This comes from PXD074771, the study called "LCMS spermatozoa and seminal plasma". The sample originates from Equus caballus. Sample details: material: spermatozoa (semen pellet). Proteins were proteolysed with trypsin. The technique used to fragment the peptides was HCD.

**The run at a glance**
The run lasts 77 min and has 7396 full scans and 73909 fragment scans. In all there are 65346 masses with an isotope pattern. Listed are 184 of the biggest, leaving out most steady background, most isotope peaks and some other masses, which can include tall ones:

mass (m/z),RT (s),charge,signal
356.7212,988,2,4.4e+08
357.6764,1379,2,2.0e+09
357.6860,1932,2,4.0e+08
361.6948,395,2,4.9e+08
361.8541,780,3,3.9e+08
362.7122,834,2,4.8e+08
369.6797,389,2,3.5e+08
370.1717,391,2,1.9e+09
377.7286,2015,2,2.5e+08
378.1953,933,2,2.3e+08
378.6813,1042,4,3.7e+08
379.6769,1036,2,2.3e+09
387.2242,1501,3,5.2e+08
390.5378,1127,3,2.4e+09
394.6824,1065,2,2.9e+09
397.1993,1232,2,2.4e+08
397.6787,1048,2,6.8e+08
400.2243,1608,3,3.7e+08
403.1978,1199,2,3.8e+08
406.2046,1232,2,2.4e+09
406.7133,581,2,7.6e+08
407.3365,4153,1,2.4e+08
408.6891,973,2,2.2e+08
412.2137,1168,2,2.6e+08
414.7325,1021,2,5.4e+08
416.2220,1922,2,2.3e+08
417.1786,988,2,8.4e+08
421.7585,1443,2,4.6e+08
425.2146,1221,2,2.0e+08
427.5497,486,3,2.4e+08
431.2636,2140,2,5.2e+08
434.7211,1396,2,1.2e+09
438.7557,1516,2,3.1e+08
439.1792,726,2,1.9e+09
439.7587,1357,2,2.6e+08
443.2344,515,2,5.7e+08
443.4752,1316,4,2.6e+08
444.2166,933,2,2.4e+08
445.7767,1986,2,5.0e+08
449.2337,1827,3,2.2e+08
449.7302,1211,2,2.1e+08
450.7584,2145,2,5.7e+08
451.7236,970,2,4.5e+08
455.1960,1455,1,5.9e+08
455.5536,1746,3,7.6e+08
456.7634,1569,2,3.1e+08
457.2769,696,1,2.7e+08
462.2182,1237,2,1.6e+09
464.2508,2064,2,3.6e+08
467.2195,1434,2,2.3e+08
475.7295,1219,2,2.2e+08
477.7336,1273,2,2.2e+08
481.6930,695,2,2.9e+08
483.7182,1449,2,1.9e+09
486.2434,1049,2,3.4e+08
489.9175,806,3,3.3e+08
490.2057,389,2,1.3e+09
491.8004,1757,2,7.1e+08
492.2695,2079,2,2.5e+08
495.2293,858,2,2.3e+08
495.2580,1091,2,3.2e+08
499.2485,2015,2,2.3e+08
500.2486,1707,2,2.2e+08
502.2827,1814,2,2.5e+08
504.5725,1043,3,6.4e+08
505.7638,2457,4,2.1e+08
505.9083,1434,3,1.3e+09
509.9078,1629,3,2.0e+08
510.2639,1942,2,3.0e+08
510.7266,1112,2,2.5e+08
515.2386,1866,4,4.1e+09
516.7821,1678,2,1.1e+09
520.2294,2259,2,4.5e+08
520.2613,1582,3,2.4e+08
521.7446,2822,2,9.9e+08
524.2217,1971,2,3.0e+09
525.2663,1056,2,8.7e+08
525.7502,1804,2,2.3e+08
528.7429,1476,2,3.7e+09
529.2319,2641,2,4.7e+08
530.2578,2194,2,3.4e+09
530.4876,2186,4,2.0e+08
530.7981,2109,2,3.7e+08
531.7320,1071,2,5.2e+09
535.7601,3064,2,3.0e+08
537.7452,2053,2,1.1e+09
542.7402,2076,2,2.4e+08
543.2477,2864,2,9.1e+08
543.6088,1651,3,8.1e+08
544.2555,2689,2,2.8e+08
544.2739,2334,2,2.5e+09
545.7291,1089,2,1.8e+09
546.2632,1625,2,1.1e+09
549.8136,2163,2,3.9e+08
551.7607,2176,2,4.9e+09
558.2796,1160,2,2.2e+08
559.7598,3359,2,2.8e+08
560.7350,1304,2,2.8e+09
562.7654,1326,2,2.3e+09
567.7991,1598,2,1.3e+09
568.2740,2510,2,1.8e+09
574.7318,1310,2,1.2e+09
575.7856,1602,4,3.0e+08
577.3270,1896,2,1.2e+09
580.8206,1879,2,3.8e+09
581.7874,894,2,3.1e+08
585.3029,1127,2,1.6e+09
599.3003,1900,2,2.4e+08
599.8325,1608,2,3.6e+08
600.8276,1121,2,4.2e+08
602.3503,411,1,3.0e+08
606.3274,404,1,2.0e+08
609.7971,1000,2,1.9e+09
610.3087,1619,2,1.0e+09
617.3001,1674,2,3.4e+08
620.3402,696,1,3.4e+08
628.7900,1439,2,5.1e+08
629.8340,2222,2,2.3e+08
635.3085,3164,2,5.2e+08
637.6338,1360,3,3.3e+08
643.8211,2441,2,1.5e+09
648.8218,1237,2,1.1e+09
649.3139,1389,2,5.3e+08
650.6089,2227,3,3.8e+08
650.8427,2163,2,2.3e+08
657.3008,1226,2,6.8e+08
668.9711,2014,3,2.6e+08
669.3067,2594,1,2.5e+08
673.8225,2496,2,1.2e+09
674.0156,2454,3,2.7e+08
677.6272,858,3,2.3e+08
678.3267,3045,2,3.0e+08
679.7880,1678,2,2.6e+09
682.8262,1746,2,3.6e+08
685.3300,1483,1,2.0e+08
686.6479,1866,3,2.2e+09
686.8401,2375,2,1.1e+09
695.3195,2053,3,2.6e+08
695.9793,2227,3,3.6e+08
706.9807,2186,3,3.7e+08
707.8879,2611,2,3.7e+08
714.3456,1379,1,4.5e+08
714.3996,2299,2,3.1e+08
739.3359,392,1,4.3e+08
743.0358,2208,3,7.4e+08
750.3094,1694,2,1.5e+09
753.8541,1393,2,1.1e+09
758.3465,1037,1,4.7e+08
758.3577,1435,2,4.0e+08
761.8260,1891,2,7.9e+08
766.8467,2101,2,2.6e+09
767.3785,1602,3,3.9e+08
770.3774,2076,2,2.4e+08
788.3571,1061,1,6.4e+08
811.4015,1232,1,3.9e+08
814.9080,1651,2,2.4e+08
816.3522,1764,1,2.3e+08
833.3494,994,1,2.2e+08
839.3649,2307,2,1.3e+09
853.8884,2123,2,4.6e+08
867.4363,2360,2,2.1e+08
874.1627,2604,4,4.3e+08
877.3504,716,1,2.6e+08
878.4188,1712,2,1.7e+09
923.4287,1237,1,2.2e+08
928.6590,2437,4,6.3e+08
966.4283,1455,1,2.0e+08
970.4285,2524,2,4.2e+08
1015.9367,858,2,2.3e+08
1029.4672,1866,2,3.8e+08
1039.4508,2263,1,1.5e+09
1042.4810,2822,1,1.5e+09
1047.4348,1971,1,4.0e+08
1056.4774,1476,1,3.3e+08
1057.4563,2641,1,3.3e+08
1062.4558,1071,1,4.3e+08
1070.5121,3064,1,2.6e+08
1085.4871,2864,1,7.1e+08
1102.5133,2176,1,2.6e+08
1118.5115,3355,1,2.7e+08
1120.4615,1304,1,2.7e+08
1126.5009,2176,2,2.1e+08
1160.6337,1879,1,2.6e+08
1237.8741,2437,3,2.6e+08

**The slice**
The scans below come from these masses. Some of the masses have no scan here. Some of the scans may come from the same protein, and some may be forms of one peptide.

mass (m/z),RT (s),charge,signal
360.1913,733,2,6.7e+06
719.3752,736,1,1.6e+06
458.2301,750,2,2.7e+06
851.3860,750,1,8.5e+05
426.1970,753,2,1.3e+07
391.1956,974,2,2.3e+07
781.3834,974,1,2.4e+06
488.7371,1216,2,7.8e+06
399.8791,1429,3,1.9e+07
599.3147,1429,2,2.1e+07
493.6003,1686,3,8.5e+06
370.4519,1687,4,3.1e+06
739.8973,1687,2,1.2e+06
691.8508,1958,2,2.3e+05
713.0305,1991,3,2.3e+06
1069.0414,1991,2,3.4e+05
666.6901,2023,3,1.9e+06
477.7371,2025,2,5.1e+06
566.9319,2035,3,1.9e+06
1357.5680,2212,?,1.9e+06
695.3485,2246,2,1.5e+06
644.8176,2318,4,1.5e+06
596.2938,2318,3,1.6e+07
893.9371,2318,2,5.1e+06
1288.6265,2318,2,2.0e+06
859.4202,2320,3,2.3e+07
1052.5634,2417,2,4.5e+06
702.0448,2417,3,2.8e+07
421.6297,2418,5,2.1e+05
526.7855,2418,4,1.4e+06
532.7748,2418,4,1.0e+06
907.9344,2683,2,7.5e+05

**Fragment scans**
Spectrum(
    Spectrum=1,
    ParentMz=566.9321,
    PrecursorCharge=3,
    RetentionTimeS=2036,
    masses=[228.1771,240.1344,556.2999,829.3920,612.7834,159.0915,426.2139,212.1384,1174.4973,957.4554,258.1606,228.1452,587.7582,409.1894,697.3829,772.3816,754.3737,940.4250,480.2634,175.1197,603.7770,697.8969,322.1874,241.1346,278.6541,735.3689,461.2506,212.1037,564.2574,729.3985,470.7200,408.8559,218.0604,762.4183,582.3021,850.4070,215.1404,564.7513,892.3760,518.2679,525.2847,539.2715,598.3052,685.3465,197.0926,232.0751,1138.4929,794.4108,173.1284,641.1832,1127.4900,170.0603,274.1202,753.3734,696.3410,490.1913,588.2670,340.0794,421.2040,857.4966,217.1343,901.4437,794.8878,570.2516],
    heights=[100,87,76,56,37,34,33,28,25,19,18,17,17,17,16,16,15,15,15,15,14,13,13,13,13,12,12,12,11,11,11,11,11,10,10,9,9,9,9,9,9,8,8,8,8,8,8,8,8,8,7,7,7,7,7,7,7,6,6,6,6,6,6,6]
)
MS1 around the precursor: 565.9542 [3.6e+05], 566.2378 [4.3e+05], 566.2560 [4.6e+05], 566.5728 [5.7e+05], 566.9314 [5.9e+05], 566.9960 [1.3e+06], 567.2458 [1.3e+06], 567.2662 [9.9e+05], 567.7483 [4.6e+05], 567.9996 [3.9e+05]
Explained peaks: [(159.09, "immonium W"), (175.12, "y1"), (212.14, "a2"), (218.06, "int. GC[Carbamidomethyl]"), (240.13, "b2"), (278.65, "y4++"), (322.19, "y2"), (409.19, "b3-NH3"), (426.21, "b3"), (470.72, "y8-NH3++"), (525.28, "b4"), (539.27, "y4-NH3"), (556.30, "y4"), (582.30, "b5"), (587.76, "y10++"), (685.35, "y5"), (754.37, "y6-H2O"), (772.38, "y6"), (829.39, "y7"), (940.43, "y8-NH3"), (957.46, "y8"), (1174.50, "y10")]
Peptide: [Delta:H(2)C(2)]-VNWVGC[Carbamidomethyl]QGSEPHFR (0.85)
Source protein: Sulfhydryl oxidase (QSOX1, A0A9L0S1K0)

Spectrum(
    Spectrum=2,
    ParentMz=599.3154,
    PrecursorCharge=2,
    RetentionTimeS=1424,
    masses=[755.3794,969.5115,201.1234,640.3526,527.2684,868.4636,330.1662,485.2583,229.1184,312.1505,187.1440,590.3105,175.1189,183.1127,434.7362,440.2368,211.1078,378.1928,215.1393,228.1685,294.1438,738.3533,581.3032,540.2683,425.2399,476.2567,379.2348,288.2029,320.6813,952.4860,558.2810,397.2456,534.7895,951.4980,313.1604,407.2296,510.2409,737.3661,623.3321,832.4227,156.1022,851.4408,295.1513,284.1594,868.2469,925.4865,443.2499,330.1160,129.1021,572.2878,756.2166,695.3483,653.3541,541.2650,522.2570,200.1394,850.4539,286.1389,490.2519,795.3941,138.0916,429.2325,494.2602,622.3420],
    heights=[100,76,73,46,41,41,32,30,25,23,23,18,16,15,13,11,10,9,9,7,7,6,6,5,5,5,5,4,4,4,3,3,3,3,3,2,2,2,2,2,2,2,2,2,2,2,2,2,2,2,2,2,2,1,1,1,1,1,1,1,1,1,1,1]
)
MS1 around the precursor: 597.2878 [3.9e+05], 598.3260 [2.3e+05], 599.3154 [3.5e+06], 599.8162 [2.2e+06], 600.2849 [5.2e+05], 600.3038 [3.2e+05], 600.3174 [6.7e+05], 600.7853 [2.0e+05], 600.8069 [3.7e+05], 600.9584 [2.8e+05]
Explained peaks: [(175.12, "y1"), (187.14, "int. TL-CO"), (201.12, "a2"), (211.11, "b2-H2O"), (215.14, "int. TL"), (229.12, "b2"), (295.15, "y2-NH3"), (320.68, "y5++"), (330.17, "b3"), (378.19, "y6++"), (425.24, "b4-H2O"), (429.23, "int. VTLD"), (434.74, "y7++"), (440.24, "y3"), (443.25, "b4"), (476.26, "y8-H2O++"), (485.26, "y8++"), (510.24, "y4-NH3"), (527.27, "y4"), (534.79, "y9++"), (540.27, "b5-H2O"), (558.28, "b5"), (590.31, "precursor-H2O++"), (622.34, "y5-H2O"), (623.33, "y5-NH3"), (640.35, "y5"), (653.35, "b6-H2O"), (737.37, "y6-H2O"), (738.35, "y6-NH3"), (755.38, "y6"), (850.45, "y7-H2O"), (851.44, "y7-NH3"), (868.46, "y7"), (951.50, "y8-H2O"), (952.49, "y8-NH3"), (969.51, "y8")]
Peptide: EVTLDLSQHR (0.99)
Source protein: Sulfhydryl oxidase (QSOX1, A0A9L0S1K0)

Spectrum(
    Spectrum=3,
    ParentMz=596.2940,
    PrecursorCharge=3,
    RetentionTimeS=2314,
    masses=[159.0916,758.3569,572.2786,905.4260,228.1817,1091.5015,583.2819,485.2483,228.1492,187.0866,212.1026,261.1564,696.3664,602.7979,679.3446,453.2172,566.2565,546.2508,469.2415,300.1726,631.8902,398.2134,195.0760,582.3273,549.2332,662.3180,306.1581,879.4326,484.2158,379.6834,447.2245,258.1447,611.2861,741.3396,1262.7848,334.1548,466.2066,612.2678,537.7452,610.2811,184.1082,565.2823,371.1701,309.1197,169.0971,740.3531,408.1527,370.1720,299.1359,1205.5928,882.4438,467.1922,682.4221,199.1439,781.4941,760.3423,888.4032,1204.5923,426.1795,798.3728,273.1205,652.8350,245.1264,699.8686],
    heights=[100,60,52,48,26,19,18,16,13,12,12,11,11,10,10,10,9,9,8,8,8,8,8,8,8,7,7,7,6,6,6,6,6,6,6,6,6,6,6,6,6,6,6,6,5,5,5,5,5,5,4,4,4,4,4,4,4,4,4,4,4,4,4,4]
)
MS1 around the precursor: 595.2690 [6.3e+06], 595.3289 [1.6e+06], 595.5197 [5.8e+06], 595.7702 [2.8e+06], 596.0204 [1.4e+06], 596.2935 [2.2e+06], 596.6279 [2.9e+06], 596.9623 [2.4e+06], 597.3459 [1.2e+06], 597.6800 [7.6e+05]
Explained peaks: [(159.09, "immonium W"), (184.11, "a2"), (195.08, "b2-NH3"), (212.10, "b2"), (258.14, "int. SAV"), (261.16, "y2"), (273.12, "int. NSA"), (299.14, "int. PNS"), (300.17, "int. LW"), (306.16, "int. WF-CO"), (309.12, "b3-NH3"), (334.15, "int. WF"), (370.17, "int. PNSA"), (371.17, "y6-NH3++"), (379.68, "y6++"), (398.21, "y3"), (453.22, "y7++"), (466.21, "b5-H2O"), (467.19, "b5-NH3"), (469.24, "int. PNSAV"), (484.22, "b5"), (485.25, "y4"), (537.75, "y8-NH3++"), (546.25, "y8++"), (566.26, "b6-NH3"), (572.28, "y5"), (582.33, "int. PNSAVL"), (583.28, "b6"), (602.80, "y9++"), (679.34, "b7-NH3"), (696.37, "b7"), (740.35, "y6-H2O"), (741.34, "y6-NH3"), (758.36, "y6"), (882.44, "b8"), (888.40, "y7-NH3"), (905.43, "y7"), (1091.50, "y8"), (1204.59, "y9"), (1205.59, "y9 iso1")]
Peptide: NPNSAVLWFWSSHNK (0.99)
Source protein: Sulfhydryl oxidase (QSOX1, A0A9L0S1K0)

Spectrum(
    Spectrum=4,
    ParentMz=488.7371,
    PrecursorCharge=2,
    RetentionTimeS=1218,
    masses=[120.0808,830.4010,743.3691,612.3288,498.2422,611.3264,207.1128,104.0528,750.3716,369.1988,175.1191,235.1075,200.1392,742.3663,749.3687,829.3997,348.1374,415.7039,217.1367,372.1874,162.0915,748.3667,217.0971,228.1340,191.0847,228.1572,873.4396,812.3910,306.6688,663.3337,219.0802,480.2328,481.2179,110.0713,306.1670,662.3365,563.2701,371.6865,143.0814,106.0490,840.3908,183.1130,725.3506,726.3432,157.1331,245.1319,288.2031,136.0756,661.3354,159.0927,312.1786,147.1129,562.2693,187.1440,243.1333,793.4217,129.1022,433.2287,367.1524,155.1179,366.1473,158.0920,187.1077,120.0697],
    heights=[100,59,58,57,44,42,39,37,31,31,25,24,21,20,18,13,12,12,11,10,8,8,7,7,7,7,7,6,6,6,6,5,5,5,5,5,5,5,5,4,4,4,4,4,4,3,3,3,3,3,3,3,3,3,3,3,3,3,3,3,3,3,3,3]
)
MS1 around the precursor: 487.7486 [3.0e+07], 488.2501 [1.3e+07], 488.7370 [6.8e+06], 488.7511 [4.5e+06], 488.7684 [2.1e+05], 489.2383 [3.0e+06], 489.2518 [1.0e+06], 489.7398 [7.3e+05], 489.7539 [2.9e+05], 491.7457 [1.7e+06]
Explained peaks: [(104.05, "immonium M"), (110.07, "immonium H"), (120.08, "immonium F"), (158.09, "y1-NH3"), (175.12, "y1"), (191.08, "int. SM-CO"), (207.11, "a2"), (217.10, "b2-H2O"), (217.14, "int. ML-CO"), (219.08, "int. SM"), (235.11, "b2"), (243.13, "int. LE"), (245.13, "int. ML"), (306.17, "y5++"), (312.18, "y2"), (348.14, "b3-H2O"), (366.15, "b3"), (369.20, "y3"), (371.69, "y6++"), (480.23, "y4-H2O"), (481.22, "y4-NH3"), (498.24, "y4"), (611.33, "y5"), (742.37, "y6"), (829.40, "y7")]
Peptide: FSMLEGHR (0.99)
Source protein: Sulfhydryl oxidase (QSOX1, A0A9L0S1K0)

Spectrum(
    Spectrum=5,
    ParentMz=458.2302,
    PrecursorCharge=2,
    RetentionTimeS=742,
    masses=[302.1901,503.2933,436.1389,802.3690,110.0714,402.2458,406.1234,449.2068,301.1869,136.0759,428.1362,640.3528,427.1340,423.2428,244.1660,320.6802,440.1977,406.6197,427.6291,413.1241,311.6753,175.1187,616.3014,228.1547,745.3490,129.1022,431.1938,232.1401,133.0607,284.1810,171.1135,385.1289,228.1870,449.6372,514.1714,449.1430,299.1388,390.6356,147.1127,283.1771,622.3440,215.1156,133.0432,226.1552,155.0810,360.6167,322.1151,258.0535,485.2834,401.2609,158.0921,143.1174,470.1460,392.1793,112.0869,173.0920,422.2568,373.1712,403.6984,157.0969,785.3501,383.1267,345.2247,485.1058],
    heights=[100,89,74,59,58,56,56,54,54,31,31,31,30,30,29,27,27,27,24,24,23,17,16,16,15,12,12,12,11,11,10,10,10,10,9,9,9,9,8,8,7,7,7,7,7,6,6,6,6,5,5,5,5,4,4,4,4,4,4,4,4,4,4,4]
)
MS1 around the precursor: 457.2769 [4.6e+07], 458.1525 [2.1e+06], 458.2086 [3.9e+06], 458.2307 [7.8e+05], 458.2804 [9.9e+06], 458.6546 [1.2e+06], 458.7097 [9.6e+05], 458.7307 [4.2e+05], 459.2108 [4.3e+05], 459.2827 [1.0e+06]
Explained peaks: [(112.09, "immonium R-NH3"), (143.12, "a2"), (171.11, "b2"), (320.68, "b6++"), (373.17, "y3"), (616.30, "y5"), (640.35, "b6"), (745.35, "y6"), (785.35, "y7-NH3"), (802.37, "y7")]
Peptide: LGESRPQE (0.55)
Source protein: Sulfhydryl oxidase (QSOX1, A0A9L0S1K0), if the peptide is right

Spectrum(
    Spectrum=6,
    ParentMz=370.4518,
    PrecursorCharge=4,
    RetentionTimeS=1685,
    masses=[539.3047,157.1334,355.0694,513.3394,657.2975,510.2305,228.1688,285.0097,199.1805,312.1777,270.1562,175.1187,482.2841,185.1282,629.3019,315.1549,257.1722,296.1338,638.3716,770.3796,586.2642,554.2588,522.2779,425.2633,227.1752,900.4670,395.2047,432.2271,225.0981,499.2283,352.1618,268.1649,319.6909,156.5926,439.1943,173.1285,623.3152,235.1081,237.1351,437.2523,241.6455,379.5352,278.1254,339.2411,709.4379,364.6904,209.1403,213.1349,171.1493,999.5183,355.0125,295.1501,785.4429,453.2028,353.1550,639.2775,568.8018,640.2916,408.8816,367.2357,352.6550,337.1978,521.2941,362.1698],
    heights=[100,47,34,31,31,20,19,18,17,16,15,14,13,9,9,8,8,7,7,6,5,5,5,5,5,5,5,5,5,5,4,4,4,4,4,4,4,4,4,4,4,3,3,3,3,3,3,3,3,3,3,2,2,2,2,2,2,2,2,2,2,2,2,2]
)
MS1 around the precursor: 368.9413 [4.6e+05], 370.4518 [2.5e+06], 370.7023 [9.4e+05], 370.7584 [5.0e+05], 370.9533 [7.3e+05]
Explained peaks: [(156.59, "y2++"), (157.13, "a2"), (175.12, "y1"), (185.13, "b2"), (209.14, "int. HV-CO"), (213.13, "y3++"), (225.10, "int. SH"), (228.17, "a3"), (237.14, "int. HV"), (241.65, "y4++"), (270.16, "y5++"), (278.13, "int. ASH-H2O"), (295.15, "y2-NH3"), (296.13, "int. ASH"), (312.18, "y2"), (319.69, "y6++"), (352.16, "int. HVD"), (362.17, "int. VDF"), (379.54, "y10+++"), (395.20, "int. ASHV"), (425.26, "y3"), (432.23, "y12+++"), (439.19, "int. SHVD"), (482.28, "y4"), (499.23, "int. HVDF"), (522.28, "y5-NH3"), (539.30, "y5"), (568.80, "y10++"), (638.37, "y6"), (785.44, "y7"), (900.47, "y8")]
Peptide: ALASHVDFVGGLHR (0.99)
Source protein: Tripeptidyl-peptidase 1 (TPP1, F6TJX5)

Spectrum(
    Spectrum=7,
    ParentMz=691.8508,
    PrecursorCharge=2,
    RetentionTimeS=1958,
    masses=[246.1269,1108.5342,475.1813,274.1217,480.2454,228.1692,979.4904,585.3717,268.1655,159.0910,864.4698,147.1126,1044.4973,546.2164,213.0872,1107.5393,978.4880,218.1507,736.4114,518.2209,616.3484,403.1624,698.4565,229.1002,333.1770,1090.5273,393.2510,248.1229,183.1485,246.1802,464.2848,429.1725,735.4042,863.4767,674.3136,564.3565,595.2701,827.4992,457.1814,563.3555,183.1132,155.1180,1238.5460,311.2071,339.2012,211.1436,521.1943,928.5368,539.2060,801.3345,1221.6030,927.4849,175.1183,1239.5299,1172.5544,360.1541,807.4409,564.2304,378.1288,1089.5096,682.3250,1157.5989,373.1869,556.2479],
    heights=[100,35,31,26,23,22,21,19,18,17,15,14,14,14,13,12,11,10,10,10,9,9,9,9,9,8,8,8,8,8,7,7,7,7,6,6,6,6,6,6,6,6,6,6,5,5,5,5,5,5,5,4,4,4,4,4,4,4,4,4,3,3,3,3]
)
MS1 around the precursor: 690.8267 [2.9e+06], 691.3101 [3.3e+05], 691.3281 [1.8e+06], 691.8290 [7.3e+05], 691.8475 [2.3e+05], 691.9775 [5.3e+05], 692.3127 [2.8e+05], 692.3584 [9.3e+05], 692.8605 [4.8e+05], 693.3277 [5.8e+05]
Explained peaks: [(147.11, "y1"), (183.15, "a2"), (211.14, "b2"), (268.17, "b3"), (311.21, "a4"), (339.20, "b4"), (616.35, "y5"), (1044.50, "y9"), (1172.55, "y11")]
Peptide: [Delta:H(2)C(2)]-LAGAPSEDPQFPK (0.40)
Source protein: Sulfhydryl oxidase (QSOX1, A0A9L0S1K0), if the peptide is right

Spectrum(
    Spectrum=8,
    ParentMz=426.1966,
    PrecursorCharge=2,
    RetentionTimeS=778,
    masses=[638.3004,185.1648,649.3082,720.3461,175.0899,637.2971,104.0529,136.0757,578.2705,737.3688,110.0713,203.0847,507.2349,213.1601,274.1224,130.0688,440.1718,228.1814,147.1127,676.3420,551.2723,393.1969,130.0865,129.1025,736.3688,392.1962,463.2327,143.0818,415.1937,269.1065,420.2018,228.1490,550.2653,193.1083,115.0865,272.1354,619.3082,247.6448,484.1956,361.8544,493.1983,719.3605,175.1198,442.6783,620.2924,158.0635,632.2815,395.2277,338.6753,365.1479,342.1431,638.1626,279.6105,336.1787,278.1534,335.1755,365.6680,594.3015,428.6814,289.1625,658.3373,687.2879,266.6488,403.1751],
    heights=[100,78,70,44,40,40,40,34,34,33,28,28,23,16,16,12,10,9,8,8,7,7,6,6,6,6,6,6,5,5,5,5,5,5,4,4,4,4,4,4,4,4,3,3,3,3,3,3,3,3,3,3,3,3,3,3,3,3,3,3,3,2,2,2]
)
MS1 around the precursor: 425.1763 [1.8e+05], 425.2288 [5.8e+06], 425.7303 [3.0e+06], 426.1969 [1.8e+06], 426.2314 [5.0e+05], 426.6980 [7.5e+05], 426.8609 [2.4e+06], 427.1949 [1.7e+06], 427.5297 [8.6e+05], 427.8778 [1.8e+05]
Explained peaks: [(104.05, "immonium M"), (175.09, "a2"), (175.12, "y1"), (203.08, "b2"), (272.14, "y2-NH3"), (274.12, "b3"), (289.16, "y2"), (403.18, "y3-NH3"), (420.20, "y3"), (507.23, "y4"), (578.27, "y5"), (632.28, "y6-NH3"), (649.31, "y6"), (720.35, "y7")]
Peptide: MAAASMNR (0.99)
Source protein: Sulfhydryl oxidase (QSOX1, A0A9L0S1K0)
Looks chimeric with: IVSSAGGMK/2 at m/z 425.23, with y1 147.11, b2 213.16, y2 278.15, y3 335.18, y4 392.20, y5 463.23, y6 550.27, y7 637.30, y8 736.37

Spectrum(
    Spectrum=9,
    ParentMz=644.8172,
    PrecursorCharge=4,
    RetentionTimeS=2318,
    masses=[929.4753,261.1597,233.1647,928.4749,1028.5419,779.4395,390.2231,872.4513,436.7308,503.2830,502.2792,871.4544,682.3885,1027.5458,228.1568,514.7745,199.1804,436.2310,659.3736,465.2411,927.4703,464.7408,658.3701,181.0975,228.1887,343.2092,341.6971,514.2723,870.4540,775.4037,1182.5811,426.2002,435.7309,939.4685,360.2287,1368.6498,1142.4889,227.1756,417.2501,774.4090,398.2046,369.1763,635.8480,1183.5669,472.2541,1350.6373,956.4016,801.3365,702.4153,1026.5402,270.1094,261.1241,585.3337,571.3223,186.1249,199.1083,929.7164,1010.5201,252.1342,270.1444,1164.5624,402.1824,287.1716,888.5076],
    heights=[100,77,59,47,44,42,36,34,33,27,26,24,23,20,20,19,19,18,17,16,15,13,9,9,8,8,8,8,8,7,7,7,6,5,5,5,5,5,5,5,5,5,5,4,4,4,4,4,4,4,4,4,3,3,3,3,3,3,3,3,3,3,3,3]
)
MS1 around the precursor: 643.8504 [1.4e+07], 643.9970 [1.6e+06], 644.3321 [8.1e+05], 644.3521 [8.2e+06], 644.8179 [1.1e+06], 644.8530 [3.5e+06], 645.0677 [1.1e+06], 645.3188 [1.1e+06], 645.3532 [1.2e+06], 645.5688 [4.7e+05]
Explained peaks: [(199.18, "a2"), (227.18, "b2"), (341.70, "y6++"), (343.21, "y3"), (390.22, "y7++"), (472.25, "y4"), (585.33, "y5"), (682.39, "y6"), (779.44, "y7"), (939.47, "y8"), (1010.52, "y9"), (1164.56, "b11-H2O"), (1182.58, "b11"), (1350.64, "b12-H2O"), (1368.65, "b12")]
Peptide: LIDALESHSDTWPTAC[Carbamidomethyl]PPLEPAR (0.90)
Source protein: Sulfhydryl oxidase (QSOX1, A0A9L0S1K0)
Looks chimeric with: FLVGPDGVPVMR/2 at m/z 643.85, with b2 261.16, b3 360.23, b4 417.25, y4 502.28, y6 658.37, y8 870.45, y9 927.47, y10 1026.54

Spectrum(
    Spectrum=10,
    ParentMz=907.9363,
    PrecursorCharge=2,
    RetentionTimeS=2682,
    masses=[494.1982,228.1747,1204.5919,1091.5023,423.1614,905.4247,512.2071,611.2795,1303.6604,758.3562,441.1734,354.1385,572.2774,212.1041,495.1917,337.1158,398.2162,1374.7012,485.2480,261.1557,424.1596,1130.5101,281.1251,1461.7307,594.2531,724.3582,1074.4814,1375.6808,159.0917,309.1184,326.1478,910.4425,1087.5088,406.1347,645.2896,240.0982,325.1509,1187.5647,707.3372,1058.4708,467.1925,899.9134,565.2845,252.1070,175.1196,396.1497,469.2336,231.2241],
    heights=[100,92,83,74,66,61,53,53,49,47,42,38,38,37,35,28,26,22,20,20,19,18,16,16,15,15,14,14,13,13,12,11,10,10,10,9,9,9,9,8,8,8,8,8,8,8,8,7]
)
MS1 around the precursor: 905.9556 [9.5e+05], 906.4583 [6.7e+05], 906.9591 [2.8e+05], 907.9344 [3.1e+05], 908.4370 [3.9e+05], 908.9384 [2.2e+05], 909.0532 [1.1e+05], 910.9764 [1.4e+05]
Relative to scan 3, the neutral mass is about 28.00 Da heavier. Shared peaks include scan 3's y2, y3, y4, y5, y6, y7, y8 and y9. Shifted by that mass: scan 3's b2 to 240.10, b5 to 512.21, b6 to 611.28, b7 to 724.36, b8 to 910.44.
Explained peaks: [(159.09, "immonium W"), (212.10, "a2"), (240.10, "b2"), (252.11, "int. HN"), (261.16, "y2"), (326.15, "a3"), (337.12, "b3-NH3"), (354.14, "b3"), (398.22, "y3"), (423.16, "b4-H2O"), (441.17, "b4"), (485.25, "y4"), (494.20, "b5-H2O"), (495.19, "b5-NH3"), (512.21, "b5"), (572.28, "y5"), (594.25, "b6-NH3"), (611.28, "b6"), (707.34, "b7-NH3"), (724.36, "b7"), (758.36, "y6"), (905.42, "y7"), (910.44, "b8"), (1074.48, "y8-NH3"), (1091.50, "y8"), (1187.56, "y9-NH3"), (1204.59, "y9"), (1303.66, "y10"), (1374.70, "y11"), (1461.73, "y12")]
Peptide: [Formyl]-NPNSAVLWFWSSHNK (0.80)
Source protein: Sulfhydryl oxidase (QSOX1, A0A9L0S1K0), if the peptide is right

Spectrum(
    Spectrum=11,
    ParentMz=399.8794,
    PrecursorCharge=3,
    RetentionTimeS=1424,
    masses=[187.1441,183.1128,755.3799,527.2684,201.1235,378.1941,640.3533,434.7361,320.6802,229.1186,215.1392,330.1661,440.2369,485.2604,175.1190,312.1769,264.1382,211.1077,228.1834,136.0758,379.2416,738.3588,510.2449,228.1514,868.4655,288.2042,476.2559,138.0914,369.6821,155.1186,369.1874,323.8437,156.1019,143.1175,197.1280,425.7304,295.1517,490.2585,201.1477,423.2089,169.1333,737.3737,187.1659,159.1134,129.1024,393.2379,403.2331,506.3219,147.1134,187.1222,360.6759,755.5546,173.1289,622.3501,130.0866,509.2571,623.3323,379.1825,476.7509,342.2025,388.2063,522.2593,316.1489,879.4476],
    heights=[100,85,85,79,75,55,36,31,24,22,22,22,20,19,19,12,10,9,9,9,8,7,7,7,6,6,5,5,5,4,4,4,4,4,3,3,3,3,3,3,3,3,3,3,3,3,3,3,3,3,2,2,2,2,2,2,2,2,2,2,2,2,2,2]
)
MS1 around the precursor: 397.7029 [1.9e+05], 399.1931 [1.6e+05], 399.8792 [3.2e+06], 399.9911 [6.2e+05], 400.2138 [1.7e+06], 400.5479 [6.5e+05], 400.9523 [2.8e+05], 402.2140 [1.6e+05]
The same neutral mass as scan 2, in a different charge state and at about the same time. Shared peaks include scan 2's y4, y5, y5++, y6, y6++, y7, y7++ and y8++.
Explained peaks: [(175.12, "y1"), (187.14, "int. TL-CO"), (197.13, "int. TL-H2O"), (201.12, "a2"), (211.11, "b2-H2O"), (215.14, "int. TL"), (229.12, "b2"), (264.14, "y4++"), (295.15, "y2-NH3"), (312.18, "y2"), (316.15, "int. DLS"), (320.68, "y5++"), (323.84, "y8+++"), (330.17, "b3"), (342.20, "int. LDL"), (369.19, "y6-H2O++"), (369.68, "y6-NH3++"), (378.19, "y6++"), (423.21, "y3-NH3"), (425.73, "y7-H2O++"), (434.74, "y7++"), (440.24, "y3"), (476.26, "y8-H2O++"), (476.75, "y8-NH3++"), (485.26, "y8++"), (509.26, "y4-H2O"), (510.24, "y4-NH3"), (527.27, "y4"), (623.33, "y5-NH3"), (640.35, "y5"), (737.37, "y6-H2O"), (738.36, "y6-NH3"), (755.38, "y6"), (868.47, "y7")]
Peptide: EVTLDLSQHR (0.99)
Source protein: Sulfhydryl oxidase (QSOX1, A0A9L0S1K0)

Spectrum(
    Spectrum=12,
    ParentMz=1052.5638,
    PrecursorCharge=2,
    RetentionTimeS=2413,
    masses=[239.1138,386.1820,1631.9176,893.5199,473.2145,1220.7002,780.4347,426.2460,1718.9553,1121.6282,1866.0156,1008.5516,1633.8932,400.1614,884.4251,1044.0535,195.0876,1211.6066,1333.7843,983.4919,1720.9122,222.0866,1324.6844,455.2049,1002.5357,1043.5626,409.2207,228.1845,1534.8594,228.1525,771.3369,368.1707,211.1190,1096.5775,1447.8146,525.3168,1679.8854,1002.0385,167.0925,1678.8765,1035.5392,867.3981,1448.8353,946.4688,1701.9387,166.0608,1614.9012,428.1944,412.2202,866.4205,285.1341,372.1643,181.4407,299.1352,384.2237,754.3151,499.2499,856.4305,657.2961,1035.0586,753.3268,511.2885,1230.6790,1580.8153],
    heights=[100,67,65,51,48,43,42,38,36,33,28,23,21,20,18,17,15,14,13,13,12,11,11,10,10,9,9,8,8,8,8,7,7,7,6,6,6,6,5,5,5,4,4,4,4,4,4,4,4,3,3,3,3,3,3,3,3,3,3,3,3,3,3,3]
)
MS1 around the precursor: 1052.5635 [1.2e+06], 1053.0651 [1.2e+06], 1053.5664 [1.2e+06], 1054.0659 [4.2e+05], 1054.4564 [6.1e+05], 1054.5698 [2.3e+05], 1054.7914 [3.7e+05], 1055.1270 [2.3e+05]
Explained peaks: [(211.12, "a2"), (239.11, "b2"), (285.13, "int. HF"), (299.14, "int. PSN"), (368.17, "b3-H2O"), (372.16, "int. HFS"), (386.18, "b3"), (409.22, "y4-NH3"), (412.22, "int. PSNI"), (426.25, "y4"), (455.20, "b4-H2O"), (473.21, "b4"), (511.29, "int. PSNIV"), (525.32, "y5"), (657.30, "b6"), (753.33, "b7-H2O"), (754.32, "b7-NH3"), (771.34, "b7"), (780.43, "y8"), (856.43, "a8"), (866.42, "b8-H2O"), (867.40, "b8-NH3"), (884.43, "b8"), (893.52, "y9"), (983.49, "b9"), (1002.04, "y19++"), (1002.54, "y19++ iso1"), (1008.55, "y10"), (1043.56, "precursor-H2O++"), (1044.05, "precursor-NH3++"), (1096.58, "b10"), (1121.63, "y11"), (1211.61, "b11"), (1220.70, "y12"), (1324.68, "b12"), (1333.78, "y13"), (1447.81, "y14"), (1534.86, "y15"), (1631.92, "y16"), (1678.88, "b16"), (1679.89, "b16 iso1"), (1718.96, "y17"), (1866.02, "y18")]
Peptide: THFSPSNIVLDLPSAVPGPR (0.99)
Source protein: Sulfhydryl oxidase (QSOX1, A0A9L0S1K0)

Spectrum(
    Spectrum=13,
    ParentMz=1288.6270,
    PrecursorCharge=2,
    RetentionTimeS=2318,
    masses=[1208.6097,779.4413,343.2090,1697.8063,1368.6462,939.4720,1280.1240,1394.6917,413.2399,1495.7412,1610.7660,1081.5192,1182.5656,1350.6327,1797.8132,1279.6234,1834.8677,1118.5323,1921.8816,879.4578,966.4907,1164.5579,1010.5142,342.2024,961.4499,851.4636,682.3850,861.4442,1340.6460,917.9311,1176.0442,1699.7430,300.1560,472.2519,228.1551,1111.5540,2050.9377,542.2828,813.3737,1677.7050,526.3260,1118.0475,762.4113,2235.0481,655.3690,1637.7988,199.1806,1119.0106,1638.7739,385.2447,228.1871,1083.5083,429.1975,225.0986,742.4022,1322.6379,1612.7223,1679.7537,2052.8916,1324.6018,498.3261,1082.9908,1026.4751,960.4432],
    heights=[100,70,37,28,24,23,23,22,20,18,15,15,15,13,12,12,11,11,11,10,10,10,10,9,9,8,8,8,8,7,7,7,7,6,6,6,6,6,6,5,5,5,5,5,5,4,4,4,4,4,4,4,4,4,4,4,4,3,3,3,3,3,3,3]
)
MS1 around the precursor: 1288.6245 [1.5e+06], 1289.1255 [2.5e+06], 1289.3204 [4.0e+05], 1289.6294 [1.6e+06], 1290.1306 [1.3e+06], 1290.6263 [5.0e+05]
Same neutral mass as scan 9, at another charge and at about the same time. Recurring here: that scan's b11, b12, y3, y4, y6, y7, y8 and y9.
Explained peaks: [(199.18, "a2"), (225.10, "int. SH"), (300.16, "int. IDA"), (342.20, "b3"), (343.21, "y3"), (385.24, "a4"), (413.24, "b4"), (429.20, "int. DALE"), (472.25, "y4"), (498.33, "a5"), (526.33, "b5"), (655.37, "b6"), (682.39, "y6"), (742.40, "b7"), (762.41, "y7-NH3"), (779.44, "y7"), (851.46, "a8"), (861.44, "b8-H2O"), (879.46, "b8"), (917.93, "y16++"), (939.47, "y8"), (961.45, "y17++"), (966.49, "b9"), (1010.51, "y9"), (1081.52, "b10"), (1111.55, "y10"), (1164.56, "b11-H2O"), (1182.57, "b11"), (1208.61, "y11"), (1279.62, "precursor-H2O++"), (1280.12, "precursor-NH3++"), (1340.65, "a12"), (1350.63, "b12-H2O"), (1368.65, "b12"), (1394.69, "y12"), (1495.74, "y13"), (1610.77, "y14"), (1637.80, "b15"), (1697.81, "y15"), (1797.81, "b16"), (1834.87, "y16"), (1921.88, "y17"), (2050.94, "y18"), (2235.05, "y20")]
Peptide: LIDALESHSDTWPTAC[Carbamidomethyl]PPLEPAR (0.99)
Source protein: Sulfhydryl oxidase (QSOX1, A0A9L0S1K0)

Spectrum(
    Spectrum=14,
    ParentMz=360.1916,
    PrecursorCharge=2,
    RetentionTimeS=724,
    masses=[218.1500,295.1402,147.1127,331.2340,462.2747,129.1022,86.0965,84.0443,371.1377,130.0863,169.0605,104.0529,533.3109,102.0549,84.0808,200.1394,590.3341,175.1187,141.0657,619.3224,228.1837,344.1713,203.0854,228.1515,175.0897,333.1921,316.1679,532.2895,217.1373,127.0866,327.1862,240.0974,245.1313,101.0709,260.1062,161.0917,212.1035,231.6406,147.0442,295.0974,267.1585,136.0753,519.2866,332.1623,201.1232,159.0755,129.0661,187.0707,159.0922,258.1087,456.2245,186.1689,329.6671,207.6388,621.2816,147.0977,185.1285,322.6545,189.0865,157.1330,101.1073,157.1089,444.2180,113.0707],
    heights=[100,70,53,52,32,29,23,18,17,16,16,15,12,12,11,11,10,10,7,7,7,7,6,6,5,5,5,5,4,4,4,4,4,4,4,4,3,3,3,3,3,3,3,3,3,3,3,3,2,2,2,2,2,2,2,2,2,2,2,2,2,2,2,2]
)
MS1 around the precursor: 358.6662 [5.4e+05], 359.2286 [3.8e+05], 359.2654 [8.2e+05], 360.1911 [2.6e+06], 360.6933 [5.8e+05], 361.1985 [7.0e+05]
Explained peaks: [(84.04, "immonium E-H2O"), (84.08, "immonium K-NH3"), (86.10, "immonium L/I"), (101.07, "int. GA-CO"), (101.11, "immonium K"), (102.05, "a1"), (104.05, "immonium M"), (129.07, "int. GA"), (129.10, "y1-H2O"), (130.09, "y1-NH3"), (147.11, "y1"), (157.13, "int. IA-CO"), (159.08, "a2"), (169.06, "b2-H2O"), (175.09, "int. AM-CO"), (185.13, "int. IA"), (187.07, "b2"), (200.14, "y2-H2O"), (201.12, "y2-NH3"), (203.09, "int. AM"), (217.14, "int. MI-CO"), (218.15, "y2"), (231.64, "y4++"), (240.10, "b3-H2O"), (245.13, "int. MI"), (258.11, "b3"), (260.11, "int. GAM"), (267.16, "y5++"), (316.17, "int. AMI"), (331.23, "y3"), (371.14, "b4-H2O"), (462.27, "y4"), (533.31, "y5"), (590.33, "y6")]
Peptide: EGAMIAK (0.99)
Source protein: Sulfhydryl oxidase (QSOX1, A0A9L0S1K0)

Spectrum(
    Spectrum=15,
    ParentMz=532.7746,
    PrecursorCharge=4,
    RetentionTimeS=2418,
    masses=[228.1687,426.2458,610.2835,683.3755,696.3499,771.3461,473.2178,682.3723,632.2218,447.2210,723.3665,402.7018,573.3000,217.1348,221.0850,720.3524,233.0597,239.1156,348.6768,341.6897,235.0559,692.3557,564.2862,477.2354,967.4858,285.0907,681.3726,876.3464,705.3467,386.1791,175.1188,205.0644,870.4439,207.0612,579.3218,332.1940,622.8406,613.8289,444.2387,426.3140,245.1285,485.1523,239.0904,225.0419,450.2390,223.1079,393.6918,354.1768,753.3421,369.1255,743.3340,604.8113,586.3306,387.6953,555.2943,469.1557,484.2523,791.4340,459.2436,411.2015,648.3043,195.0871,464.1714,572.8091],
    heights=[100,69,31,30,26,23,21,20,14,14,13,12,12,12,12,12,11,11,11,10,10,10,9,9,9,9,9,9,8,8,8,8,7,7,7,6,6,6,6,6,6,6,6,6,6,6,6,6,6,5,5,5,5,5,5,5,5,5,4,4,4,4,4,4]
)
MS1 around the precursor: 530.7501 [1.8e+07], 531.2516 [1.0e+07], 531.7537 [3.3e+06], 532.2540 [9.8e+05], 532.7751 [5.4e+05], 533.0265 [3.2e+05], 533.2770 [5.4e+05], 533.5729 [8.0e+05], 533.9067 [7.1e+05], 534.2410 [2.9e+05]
Explained peaks: none made
Peptide: not identified

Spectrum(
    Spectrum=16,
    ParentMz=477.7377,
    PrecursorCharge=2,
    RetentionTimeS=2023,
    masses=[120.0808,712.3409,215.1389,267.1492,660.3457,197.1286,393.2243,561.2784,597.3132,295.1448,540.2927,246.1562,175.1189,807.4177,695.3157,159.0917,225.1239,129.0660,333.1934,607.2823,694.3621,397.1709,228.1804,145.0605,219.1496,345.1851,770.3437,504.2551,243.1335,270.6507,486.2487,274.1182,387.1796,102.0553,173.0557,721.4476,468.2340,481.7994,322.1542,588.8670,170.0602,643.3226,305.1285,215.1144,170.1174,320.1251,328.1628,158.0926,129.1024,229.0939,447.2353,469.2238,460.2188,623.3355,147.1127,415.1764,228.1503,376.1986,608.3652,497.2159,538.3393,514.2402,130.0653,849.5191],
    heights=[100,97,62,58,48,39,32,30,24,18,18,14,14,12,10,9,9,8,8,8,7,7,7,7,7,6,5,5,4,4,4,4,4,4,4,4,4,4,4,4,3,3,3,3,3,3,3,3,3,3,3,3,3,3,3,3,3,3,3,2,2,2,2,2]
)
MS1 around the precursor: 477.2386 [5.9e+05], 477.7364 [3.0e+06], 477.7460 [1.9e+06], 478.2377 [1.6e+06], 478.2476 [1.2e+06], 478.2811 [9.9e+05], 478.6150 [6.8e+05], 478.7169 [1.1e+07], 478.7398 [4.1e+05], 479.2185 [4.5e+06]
Explained peaks: [(102.06, "a1"), (120.08, "immonium F"), (145.06, "int. N[Deamidated]G-CO"), (158.09, "y1-NH3"), (173.06, "int. N[Deamidated]G"), (175.12, "y1"), (215.14, "a2"), (225.12, "b2-H2O"), (243.13, "b2"), (246.16, "y2"), (267.15, "int. FF-CO"), (270.65, "y4++"), (295.14, "int. FF"), (320.13, "int. N[Deamidated]GF"), (376.20, "y3-NH3"), (393.22, "y3"), (397.17, "b4-H2O"), (469.22, "precursor-NH3++"), (540.29, "y4"), (597.31, "y5"), (695.32, "y6-NH3"), (712.34, "y6")]
Peptide: EIN[Deamidated]GFFAR (0.99)
Source protein: Sulfhydryl oxidase (QSOX1, A0A9L0S1K0)

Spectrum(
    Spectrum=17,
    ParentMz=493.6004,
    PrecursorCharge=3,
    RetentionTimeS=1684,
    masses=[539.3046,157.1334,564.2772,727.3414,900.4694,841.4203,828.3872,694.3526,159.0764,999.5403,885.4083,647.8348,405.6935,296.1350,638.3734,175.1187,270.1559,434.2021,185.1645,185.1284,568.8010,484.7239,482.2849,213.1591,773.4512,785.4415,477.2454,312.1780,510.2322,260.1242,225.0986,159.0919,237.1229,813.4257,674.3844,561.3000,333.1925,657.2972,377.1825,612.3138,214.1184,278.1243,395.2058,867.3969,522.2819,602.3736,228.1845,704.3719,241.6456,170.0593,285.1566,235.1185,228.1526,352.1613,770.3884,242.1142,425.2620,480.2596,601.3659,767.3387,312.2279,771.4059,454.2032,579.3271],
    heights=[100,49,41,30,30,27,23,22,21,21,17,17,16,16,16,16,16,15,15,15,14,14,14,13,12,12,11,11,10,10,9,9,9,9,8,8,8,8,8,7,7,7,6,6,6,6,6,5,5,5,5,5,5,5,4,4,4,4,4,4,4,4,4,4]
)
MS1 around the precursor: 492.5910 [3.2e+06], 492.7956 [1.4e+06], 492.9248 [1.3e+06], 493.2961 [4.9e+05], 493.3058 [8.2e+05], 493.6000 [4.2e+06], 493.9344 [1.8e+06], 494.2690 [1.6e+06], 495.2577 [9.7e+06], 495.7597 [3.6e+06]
Same neutral mass as scan 6, at another charge and at about the same time. Recurring here: scan 6's y4, y4++, y5, y5++, y6, y7, y8 and y10++.
Explained peaks: [(157.13, "a2"), (159.08, "int. AS"), (175.12, "y1"), (185.13, "b2"), (214.12, "int. VGG"), (225.10, "int. SH"), (241.65, "y4++"), (270.16, "y5++"), (278.12, "int. ASH-H2O"), (296.14, "int. ASH"), (312.18, "y2"), (352.16, "int. HVD"), (395.21, "int. ASHV"), (425.26, "y3"), (480.26, "b5"), (482.28, "y4"), (522.28, "y5-NH3"), (539.30, "y5"), (568.80, "y10++"), (579.33, "b6"), (612.31, "y11++"), (638.37, "y6"), (647.83, "y12++"), (694.35, "b7"), (704.37, "y13++"), (785.44, "y7"), (813.43, "a8"), (841.42, "b8"), (900.47, "y8"), (999.54, "y9")]
Peptide: ALASHVDFVGGLHR (0.99)
Source protein: Tripeptidyl-peptidase 1 (TPP1, F6TJX5)
Looks chimeric with: LVVLGSGGVGK/2 at m/z 493.31, with b2 213.16, b3 312.23, y7 561.30, y8 674.38, y9 773.45

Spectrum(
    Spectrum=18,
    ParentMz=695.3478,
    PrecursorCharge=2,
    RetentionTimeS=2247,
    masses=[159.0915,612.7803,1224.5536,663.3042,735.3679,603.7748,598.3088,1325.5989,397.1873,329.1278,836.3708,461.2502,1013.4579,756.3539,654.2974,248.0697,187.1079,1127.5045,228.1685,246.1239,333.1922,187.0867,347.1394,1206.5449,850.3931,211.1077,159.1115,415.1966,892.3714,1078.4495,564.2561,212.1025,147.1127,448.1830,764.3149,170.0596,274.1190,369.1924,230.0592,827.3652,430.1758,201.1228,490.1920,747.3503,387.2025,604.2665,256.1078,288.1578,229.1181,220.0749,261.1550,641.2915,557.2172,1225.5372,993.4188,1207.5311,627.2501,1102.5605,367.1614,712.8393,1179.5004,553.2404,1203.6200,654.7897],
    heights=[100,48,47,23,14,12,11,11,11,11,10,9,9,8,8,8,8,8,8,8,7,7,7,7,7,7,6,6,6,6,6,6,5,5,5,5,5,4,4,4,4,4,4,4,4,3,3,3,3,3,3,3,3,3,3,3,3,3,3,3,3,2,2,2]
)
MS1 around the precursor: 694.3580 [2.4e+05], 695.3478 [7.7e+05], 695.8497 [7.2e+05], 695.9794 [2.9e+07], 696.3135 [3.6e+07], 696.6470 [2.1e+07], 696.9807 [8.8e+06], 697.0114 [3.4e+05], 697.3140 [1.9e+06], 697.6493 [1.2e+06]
Explained peaks: [(147.11, "y1"), (159.09, "immonium W"), (261.16, "y2"), (1102.56, "y9"), (1203.62, "y10")]
Peptide: WTEEDLELINK (0.90)
Source protein: Mevalonate kinase (MVK, F6VBL8)

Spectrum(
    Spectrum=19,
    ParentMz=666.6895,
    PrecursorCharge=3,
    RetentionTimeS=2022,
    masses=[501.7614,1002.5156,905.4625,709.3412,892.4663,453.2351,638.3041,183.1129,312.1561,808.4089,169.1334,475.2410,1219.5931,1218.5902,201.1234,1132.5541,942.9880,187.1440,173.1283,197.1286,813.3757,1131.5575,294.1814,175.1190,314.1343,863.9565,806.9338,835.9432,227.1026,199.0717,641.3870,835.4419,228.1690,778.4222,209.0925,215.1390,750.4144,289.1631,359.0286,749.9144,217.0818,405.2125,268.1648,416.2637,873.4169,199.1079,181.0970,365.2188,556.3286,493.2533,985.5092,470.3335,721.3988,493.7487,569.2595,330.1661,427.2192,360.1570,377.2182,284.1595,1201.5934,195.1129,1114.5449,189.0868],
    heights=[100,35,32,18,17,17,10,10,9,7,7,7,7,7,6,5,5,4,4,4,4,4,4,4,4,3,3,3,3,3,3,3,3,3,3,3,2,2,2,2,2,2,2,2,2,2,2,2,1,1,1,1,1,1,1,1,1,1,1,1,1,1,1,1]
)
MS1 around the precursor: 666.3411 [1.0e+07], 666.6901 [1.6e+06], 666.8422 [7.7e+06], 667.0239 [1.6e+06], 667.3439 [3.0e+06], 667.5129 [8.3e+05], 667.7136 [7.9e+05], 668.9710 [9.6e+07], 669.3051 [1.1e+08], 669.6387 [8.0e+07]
Explained peaks: [(175.12, "y1"), (187.14, "a2"), (197.13, "b2-H2O"), (215.14, "b2"), (416.26, "y3"), (556.33, "y9++"), (641.39, "y11++"), (721.40, "y12++"), (749.91, "y13++"), (750.41, "y13++ iso1"), (778.42, "y14++"), (806.93, "y15++"), (835.44, "y16++"), (835.94, "y16++ iso1"), (863.96, "y17++"), (892.47, "y18++"), (942.99, "y19++")]
Peptide: LTGGGGGGC[Carbamidomethyl]GITLLRPDLQR (0.90)
Source protein: Mevalonate kinase (MVK, F6VBL8)
Looks chimeric with: ISEPPVAYWNR/2 at m/z 666.34, with b2 201.12, y2 289.16, b3 330.17, b4 427.22, y3 475.24, y4 638.30, y5 709.34, y6 808.41, y7 905.46, y8 1002.52, y9 1131.56, y10 1218.59

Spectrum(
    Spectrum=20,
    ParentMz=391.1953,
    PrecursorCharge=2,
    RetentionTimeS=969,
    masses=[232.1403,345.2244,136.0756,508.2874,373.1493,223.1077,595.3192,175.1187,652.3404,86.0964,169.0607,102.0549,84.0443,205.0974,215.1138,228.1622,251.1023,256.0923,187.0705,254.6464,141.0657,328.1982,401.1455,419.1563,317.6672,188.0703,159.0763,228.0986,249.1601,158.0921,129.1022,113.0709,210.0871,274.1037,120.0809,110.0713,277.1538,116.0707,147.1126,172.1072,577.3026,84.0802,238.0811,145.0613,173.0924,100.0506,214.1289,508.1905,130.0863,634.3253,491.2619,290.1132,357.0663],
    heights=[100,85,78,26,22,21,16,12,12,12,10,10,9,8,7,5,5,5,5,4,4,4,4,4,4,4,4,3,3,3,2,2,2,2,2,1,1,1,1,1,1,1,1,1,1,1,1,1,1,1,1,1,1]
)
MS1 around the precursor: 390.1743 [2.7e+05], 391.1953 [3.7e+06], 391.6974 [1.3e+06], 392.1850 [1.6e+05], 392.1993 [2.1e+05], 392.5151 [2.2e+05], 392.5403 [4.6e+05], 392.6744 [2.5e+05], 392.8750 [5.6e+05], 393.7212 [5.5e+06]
Explained peaks: [(84.04, "immonium E-H2O"), (86.10, "immonium L/I"), (102.05, "a1"), (136.08, "immonium Y"), (145.06, "int. GS"), (158.09, "y1-NH3"), (159.08, "a2"), (169.06, "b2-H2O"), (175.12, "y1"), (187.07, "b2"), (214.13, "y2-H2O"), (215.11, "y2-NH3"), (223.11, "int. SY-CO"), (232.14, "y2"), (249.16, "int. YL-CO"), (251.10, "int. SY"), (254.65, "y4++"), (256.09, "b3-H2O"), (274.10, "b3"), (277.15, "int. YL"), (317.67, "y6-H2O++"), (328.20, "y3-NH3"), (345.22, "y3"), (419.16, "b4-H2O"), (491.26, "y4-NH3"), (508.29, "y4"), (577.30, "y5-H2O"), (595.32, "y5"), (634.33, "y6-H2O"), (652.34, "y6")]
Peptide: EGSYLGR (0.99)
Source protein: Sulfhydryl oxidase (QSOX1, A0A9L0S1K0)

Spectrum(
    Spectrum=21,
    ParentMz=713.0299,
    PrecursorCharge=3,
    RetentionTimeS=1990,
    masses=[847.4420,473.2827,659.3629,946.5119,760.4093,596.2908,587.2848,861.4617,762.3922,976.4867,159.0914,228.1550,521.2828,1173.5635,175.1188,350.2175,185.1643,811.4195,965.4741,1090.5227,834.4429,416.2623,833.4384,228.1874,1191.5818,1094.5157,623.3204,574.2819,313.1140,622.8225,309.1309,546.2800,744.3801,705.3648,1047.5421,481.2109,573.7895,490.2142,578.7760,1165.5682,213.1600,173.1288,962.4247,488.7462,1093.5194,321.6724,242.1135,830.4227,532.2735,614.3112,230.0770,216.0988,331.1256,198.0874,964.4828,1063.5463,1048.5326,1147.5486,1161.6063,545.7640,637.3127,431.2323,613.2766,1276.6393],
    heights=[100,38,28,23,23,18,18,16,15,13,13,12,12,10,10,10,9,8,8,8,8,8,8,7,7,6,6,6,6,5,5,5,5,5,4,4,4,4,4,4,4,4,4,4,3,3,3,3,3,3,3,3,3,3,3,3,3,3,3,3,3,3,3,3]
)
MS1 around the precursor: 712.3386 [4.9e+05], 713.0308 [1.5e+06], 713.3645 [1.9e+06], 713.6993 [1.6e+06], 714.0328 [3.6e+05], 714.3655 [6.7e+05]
Explained peaks: [(159.09, "immonium W"), (175.12, "y1"), (185.16, "a2"), (198.09, "int. NT-H2O"), (213.16, "b2"), (216.10, "int. NT"), (230.08, "int. DN"), (242.11, "int. PSG"), (309.13, "int. HGN"), (313.11, "int. DNT-H2O"), (321.67, "y6-NH3++"), (331.13, "int. DNT"), (350.22, "b3"), (416.26, "y4"), (431.23, "b9++"), (473.28, "y5"), (488.75, "b10++"), (521.28, "b5"), (545.76, "b11++"), (587.28, "b12-H2O++"), (596.29, "b12++"), (637.31, "b13-NH3++"), (659.36, "y6"), (705.36, "b7"), (744.38, "b8-H2O"), (760.41, "y7"), (762.39, "b8"), (830.42, "y8-NH3"), (847.44, "y8"), (861.46, "b9"), (946.51, "y9"), (976.49, "b10"), (1090.52, "b11"), (1161.61, "y11"), (1173.56, "b12-H2O"), (1191.58, "b12"), (1276.64, "y12")]
Peptide: VIHGNPSGVDNTVSTWGGALR (0.99)
Source protein: Mevalonate kinase (MVK, F6VBL8)

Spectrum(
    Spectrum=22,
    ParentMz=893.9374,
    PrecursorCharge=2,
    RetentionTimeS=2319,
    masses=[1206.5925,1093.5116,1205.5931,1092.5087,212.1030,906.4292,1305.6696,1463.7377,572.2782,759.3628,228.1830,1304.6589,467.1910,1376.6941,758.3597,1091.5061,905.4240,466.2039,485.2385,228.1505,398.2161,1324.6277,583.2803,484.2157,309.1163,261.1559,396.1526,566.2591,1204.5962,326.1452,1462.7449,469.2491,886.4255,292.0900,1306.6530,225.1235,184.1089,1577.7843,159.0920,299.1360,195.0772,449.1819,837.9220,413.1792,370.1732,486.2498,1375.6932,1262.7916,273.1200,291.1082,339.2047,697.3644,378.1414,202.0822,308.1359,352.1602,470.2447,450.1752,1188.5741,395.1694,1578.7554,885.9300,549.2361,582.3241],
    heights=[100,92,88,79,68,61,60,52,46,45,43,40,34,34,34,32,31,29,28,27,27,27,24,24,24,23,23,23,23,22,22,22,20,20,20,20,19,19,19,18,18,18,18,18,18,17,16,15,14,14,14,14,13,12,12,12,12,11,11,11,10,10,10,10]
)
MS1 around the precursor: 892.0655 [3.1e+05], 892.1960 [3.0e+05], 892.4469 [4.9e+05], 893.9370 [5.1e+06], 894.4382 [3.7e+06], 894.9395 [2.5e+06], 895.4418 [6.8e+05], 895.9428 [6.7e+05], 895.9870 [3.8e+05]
Same neutral mass as scan 3, at another charge and at about the same time. The peaks in common include scan 3's y2, y3, y4, y5, y6, y7, y8 and y9.
Explained peaks: [(159.09, "immonium W"), (184.11, "a2"), (195.08, "b2-NH3"), (212.10, "b2"), (261.16, "y2"), (273.12, "int. NSA"), (299.14, "int. PNS"), (308.14, "b3-H2O"), (309.12, "b3-NH3"), (326.15, "b3"), (370.17, "int. PNSA"), (395.17, "b4-H2O"), (396.15, "b4-NH3"), (398.22, "y3"), (413.18, "b4"), (466.20, "b5-H2O"), (467.19, "b5-NH3"), (484.22, "b5"), (485.24, "y4"), (566.26, "b6-NH3"), (572.28, "y5"), (582.32, "int. PNSAVL"), (583.28, "b6"), (758.36, "y6"), (905.42, "y7"), (1091.51, "y8"), (1204.60, "y9")]
Peptide: NPNSAVLWFWSSHNK (0.99)
Source protein: Sulfhydryl oxidase (QSOX1, A0A9L0S1K0)

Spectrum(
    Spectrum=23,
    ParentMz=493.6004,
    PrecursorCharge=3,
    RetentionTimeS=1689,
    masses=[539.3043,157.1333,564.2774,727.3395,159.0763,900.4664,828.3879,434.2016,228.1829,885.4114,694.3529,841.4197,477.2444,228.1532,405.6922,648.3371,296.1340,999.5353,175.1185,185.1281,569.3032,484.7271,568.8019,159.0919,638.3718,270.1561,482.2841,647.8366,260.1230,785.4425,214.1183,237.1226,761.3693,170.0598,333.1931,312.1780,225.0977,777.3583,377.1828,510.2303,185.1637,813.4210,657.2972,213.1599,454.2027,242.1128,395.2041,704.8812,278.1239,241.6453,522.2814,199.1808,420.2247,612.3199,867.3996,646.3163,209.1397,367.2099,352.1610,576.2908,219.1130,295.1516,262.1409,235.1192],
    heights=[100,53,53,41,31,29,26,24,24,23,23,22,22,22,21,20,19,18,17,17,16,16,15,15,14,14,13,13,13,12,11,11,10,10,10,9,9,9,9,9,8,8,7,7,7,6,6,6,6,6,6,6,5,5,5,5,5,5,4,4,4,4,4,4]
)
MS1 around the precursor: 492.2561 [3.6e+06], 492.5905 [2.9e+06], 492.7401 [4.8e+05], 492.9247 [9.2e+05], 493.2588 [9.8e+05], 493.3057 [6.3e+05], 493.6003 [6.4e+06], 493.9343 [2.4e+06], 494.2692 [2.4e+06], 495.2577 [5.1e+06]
Same precursor as scan 17 and at about the same time. Shared peaks include scan 17's y5++, y6, y7, y8, y9, y10++, y11++ and y12++.
Explained peaks: [(157.13, "a2"), (175.12, "y1"), (185.13, "b2"), (214.12, "int. VGG"), (241.65, "y4++"), (270.16, "y5++"), (278.12, "int. ASH-H2O"), (295.15, "y2-NH3"), (296.13, "int. ASH"), (312.18, "y2"), (352.16, "int. HVD"), (395.20, "int. ASHV"), (482.28, "y4"), (522.28, "y5-NH3"), (539.30, "y5"), (568.80, "y10++"), (569.30, "y10++ iso1"), (612.32, "y11++"), (638.37, "y6"), (647.84, "y12++"), (648.34, "y12++ iso1"), (694.35, "b7"), (785.44, "y7"), (813.42, "a8"), (841.42, "b8"), (900.47, "y8"), (999.54, "y9")]
Peptide: ALASHVDFVGGLHR (0.99)
Source protein: Tripeptidyl-peptidase 1 (TPP1, F6TJX5)

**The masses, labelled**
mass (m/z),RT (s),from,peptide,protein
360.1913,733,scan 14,EGAMIAK,QSOX1
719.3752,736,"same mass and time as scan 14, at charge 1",EGAMIAK,QSOX1
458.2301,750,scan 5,LGESRPQE (uncertain),"QSOX1, if the peptide is right"
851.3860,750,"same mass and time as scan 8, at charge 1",MAAASMNR,QSOX1
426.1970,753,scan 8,MAAASMNR,QSOX1
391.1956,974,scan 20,EGSYLGR,QSOX1
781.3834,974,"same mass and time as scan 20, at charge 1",EGSYLGR,QSOX1
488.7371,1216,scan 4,FSMLEGHR,QSOX1
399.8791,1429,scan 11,EVTLDLSQHR,QSOX1
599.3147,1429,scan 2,EVTLDLSQHR,QSOX1
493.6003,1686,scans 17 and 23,ALASHVDFVGGLHR,TPP1
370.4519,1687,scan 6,ALASHVDFVGGLHR,TPP1
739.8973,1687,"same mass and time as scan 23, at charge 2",ALASHVDFVGGLHR,TPP1
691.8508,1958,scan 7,[Delta:H(2)C(2)]-LAGAPSEDPQFPK (only a guess),"QSOX1, if the peptide is right"
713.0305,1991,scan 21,VIHGNPSGVDNTVSTWGGALR,MVK
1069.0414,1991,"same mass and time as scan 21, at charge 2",VIHGNPSGVDNTVSTWGGALR,MVK
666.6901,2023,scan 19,LTGGGGGGC[Carbamidomethyl]GITLLRPDLQR,MVK
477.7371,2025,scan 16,EIN[Deamidated]GFFAR,QSOX1
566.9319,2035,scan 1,[Delta:H(2)C(2)]-VNWVGC[Carbamidomethyl]QGSEPHFR,QSOX1
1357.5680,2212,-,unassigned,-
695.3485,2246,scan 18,WTEEDLELINK,MVK
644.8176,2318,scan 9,LIDALESHSDTWPTAC[Carbamidomethyl]PPLEPAR,QSOX1
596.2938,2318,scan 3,NPNSAVLWFWSSHNK,QSOX1
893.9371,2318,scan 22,NPNSAVLWFWSSHNK,QSOX1
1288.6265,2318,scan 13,LIDALESHSDTWPTAC[Carbamidomethyl]PPLEPAR,QSOX1
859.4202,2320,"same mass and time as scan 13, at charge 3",LIDALESHSDTWPTAC[Carbamidomethyl]PPLEPAR,QSOX1
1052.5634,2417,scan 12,THFSPSNIVLDLPSAVPGPR,QSOX1
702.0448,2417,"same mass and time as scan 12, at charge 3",THFSPSNIVLDLPSAVPGPR,QSOX1
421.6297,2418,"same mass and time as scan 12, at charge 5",THFSPSNIVLDLPSAVPGPR,QSOX1
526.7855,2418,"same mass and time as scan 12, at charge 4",THFSPSNIVLDLPSAVPGPR,QSOX1
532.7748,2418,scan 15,unassigned,-
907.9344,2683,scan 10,[Formyl]-NPNSAVLWFWSSHNK (uncertain),"QSOX1, if the peptide is right"

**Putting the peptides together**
- Scans 1, 2, 3, 4, 8, 9, 11, 12, 13, 14, 16, 20 and 22: 10 peptides of Sulfhydryl oxidase (QSOX1, A0A9L0S1K0). These scans cover residues 158-180, 183-190, 203-219, 327-334, 388-394, 396-409, 467-474, 477-491 and 541-560 of its 761 residues. Scans 5, 7 and 10 may belong here too.
- Scans 18, 19 and 21: 3 peptides of Mevalonate kinase (MVK, F6VBL8). These scans cover residues 197-207, 215-235 and 351-370 of its 416 residues.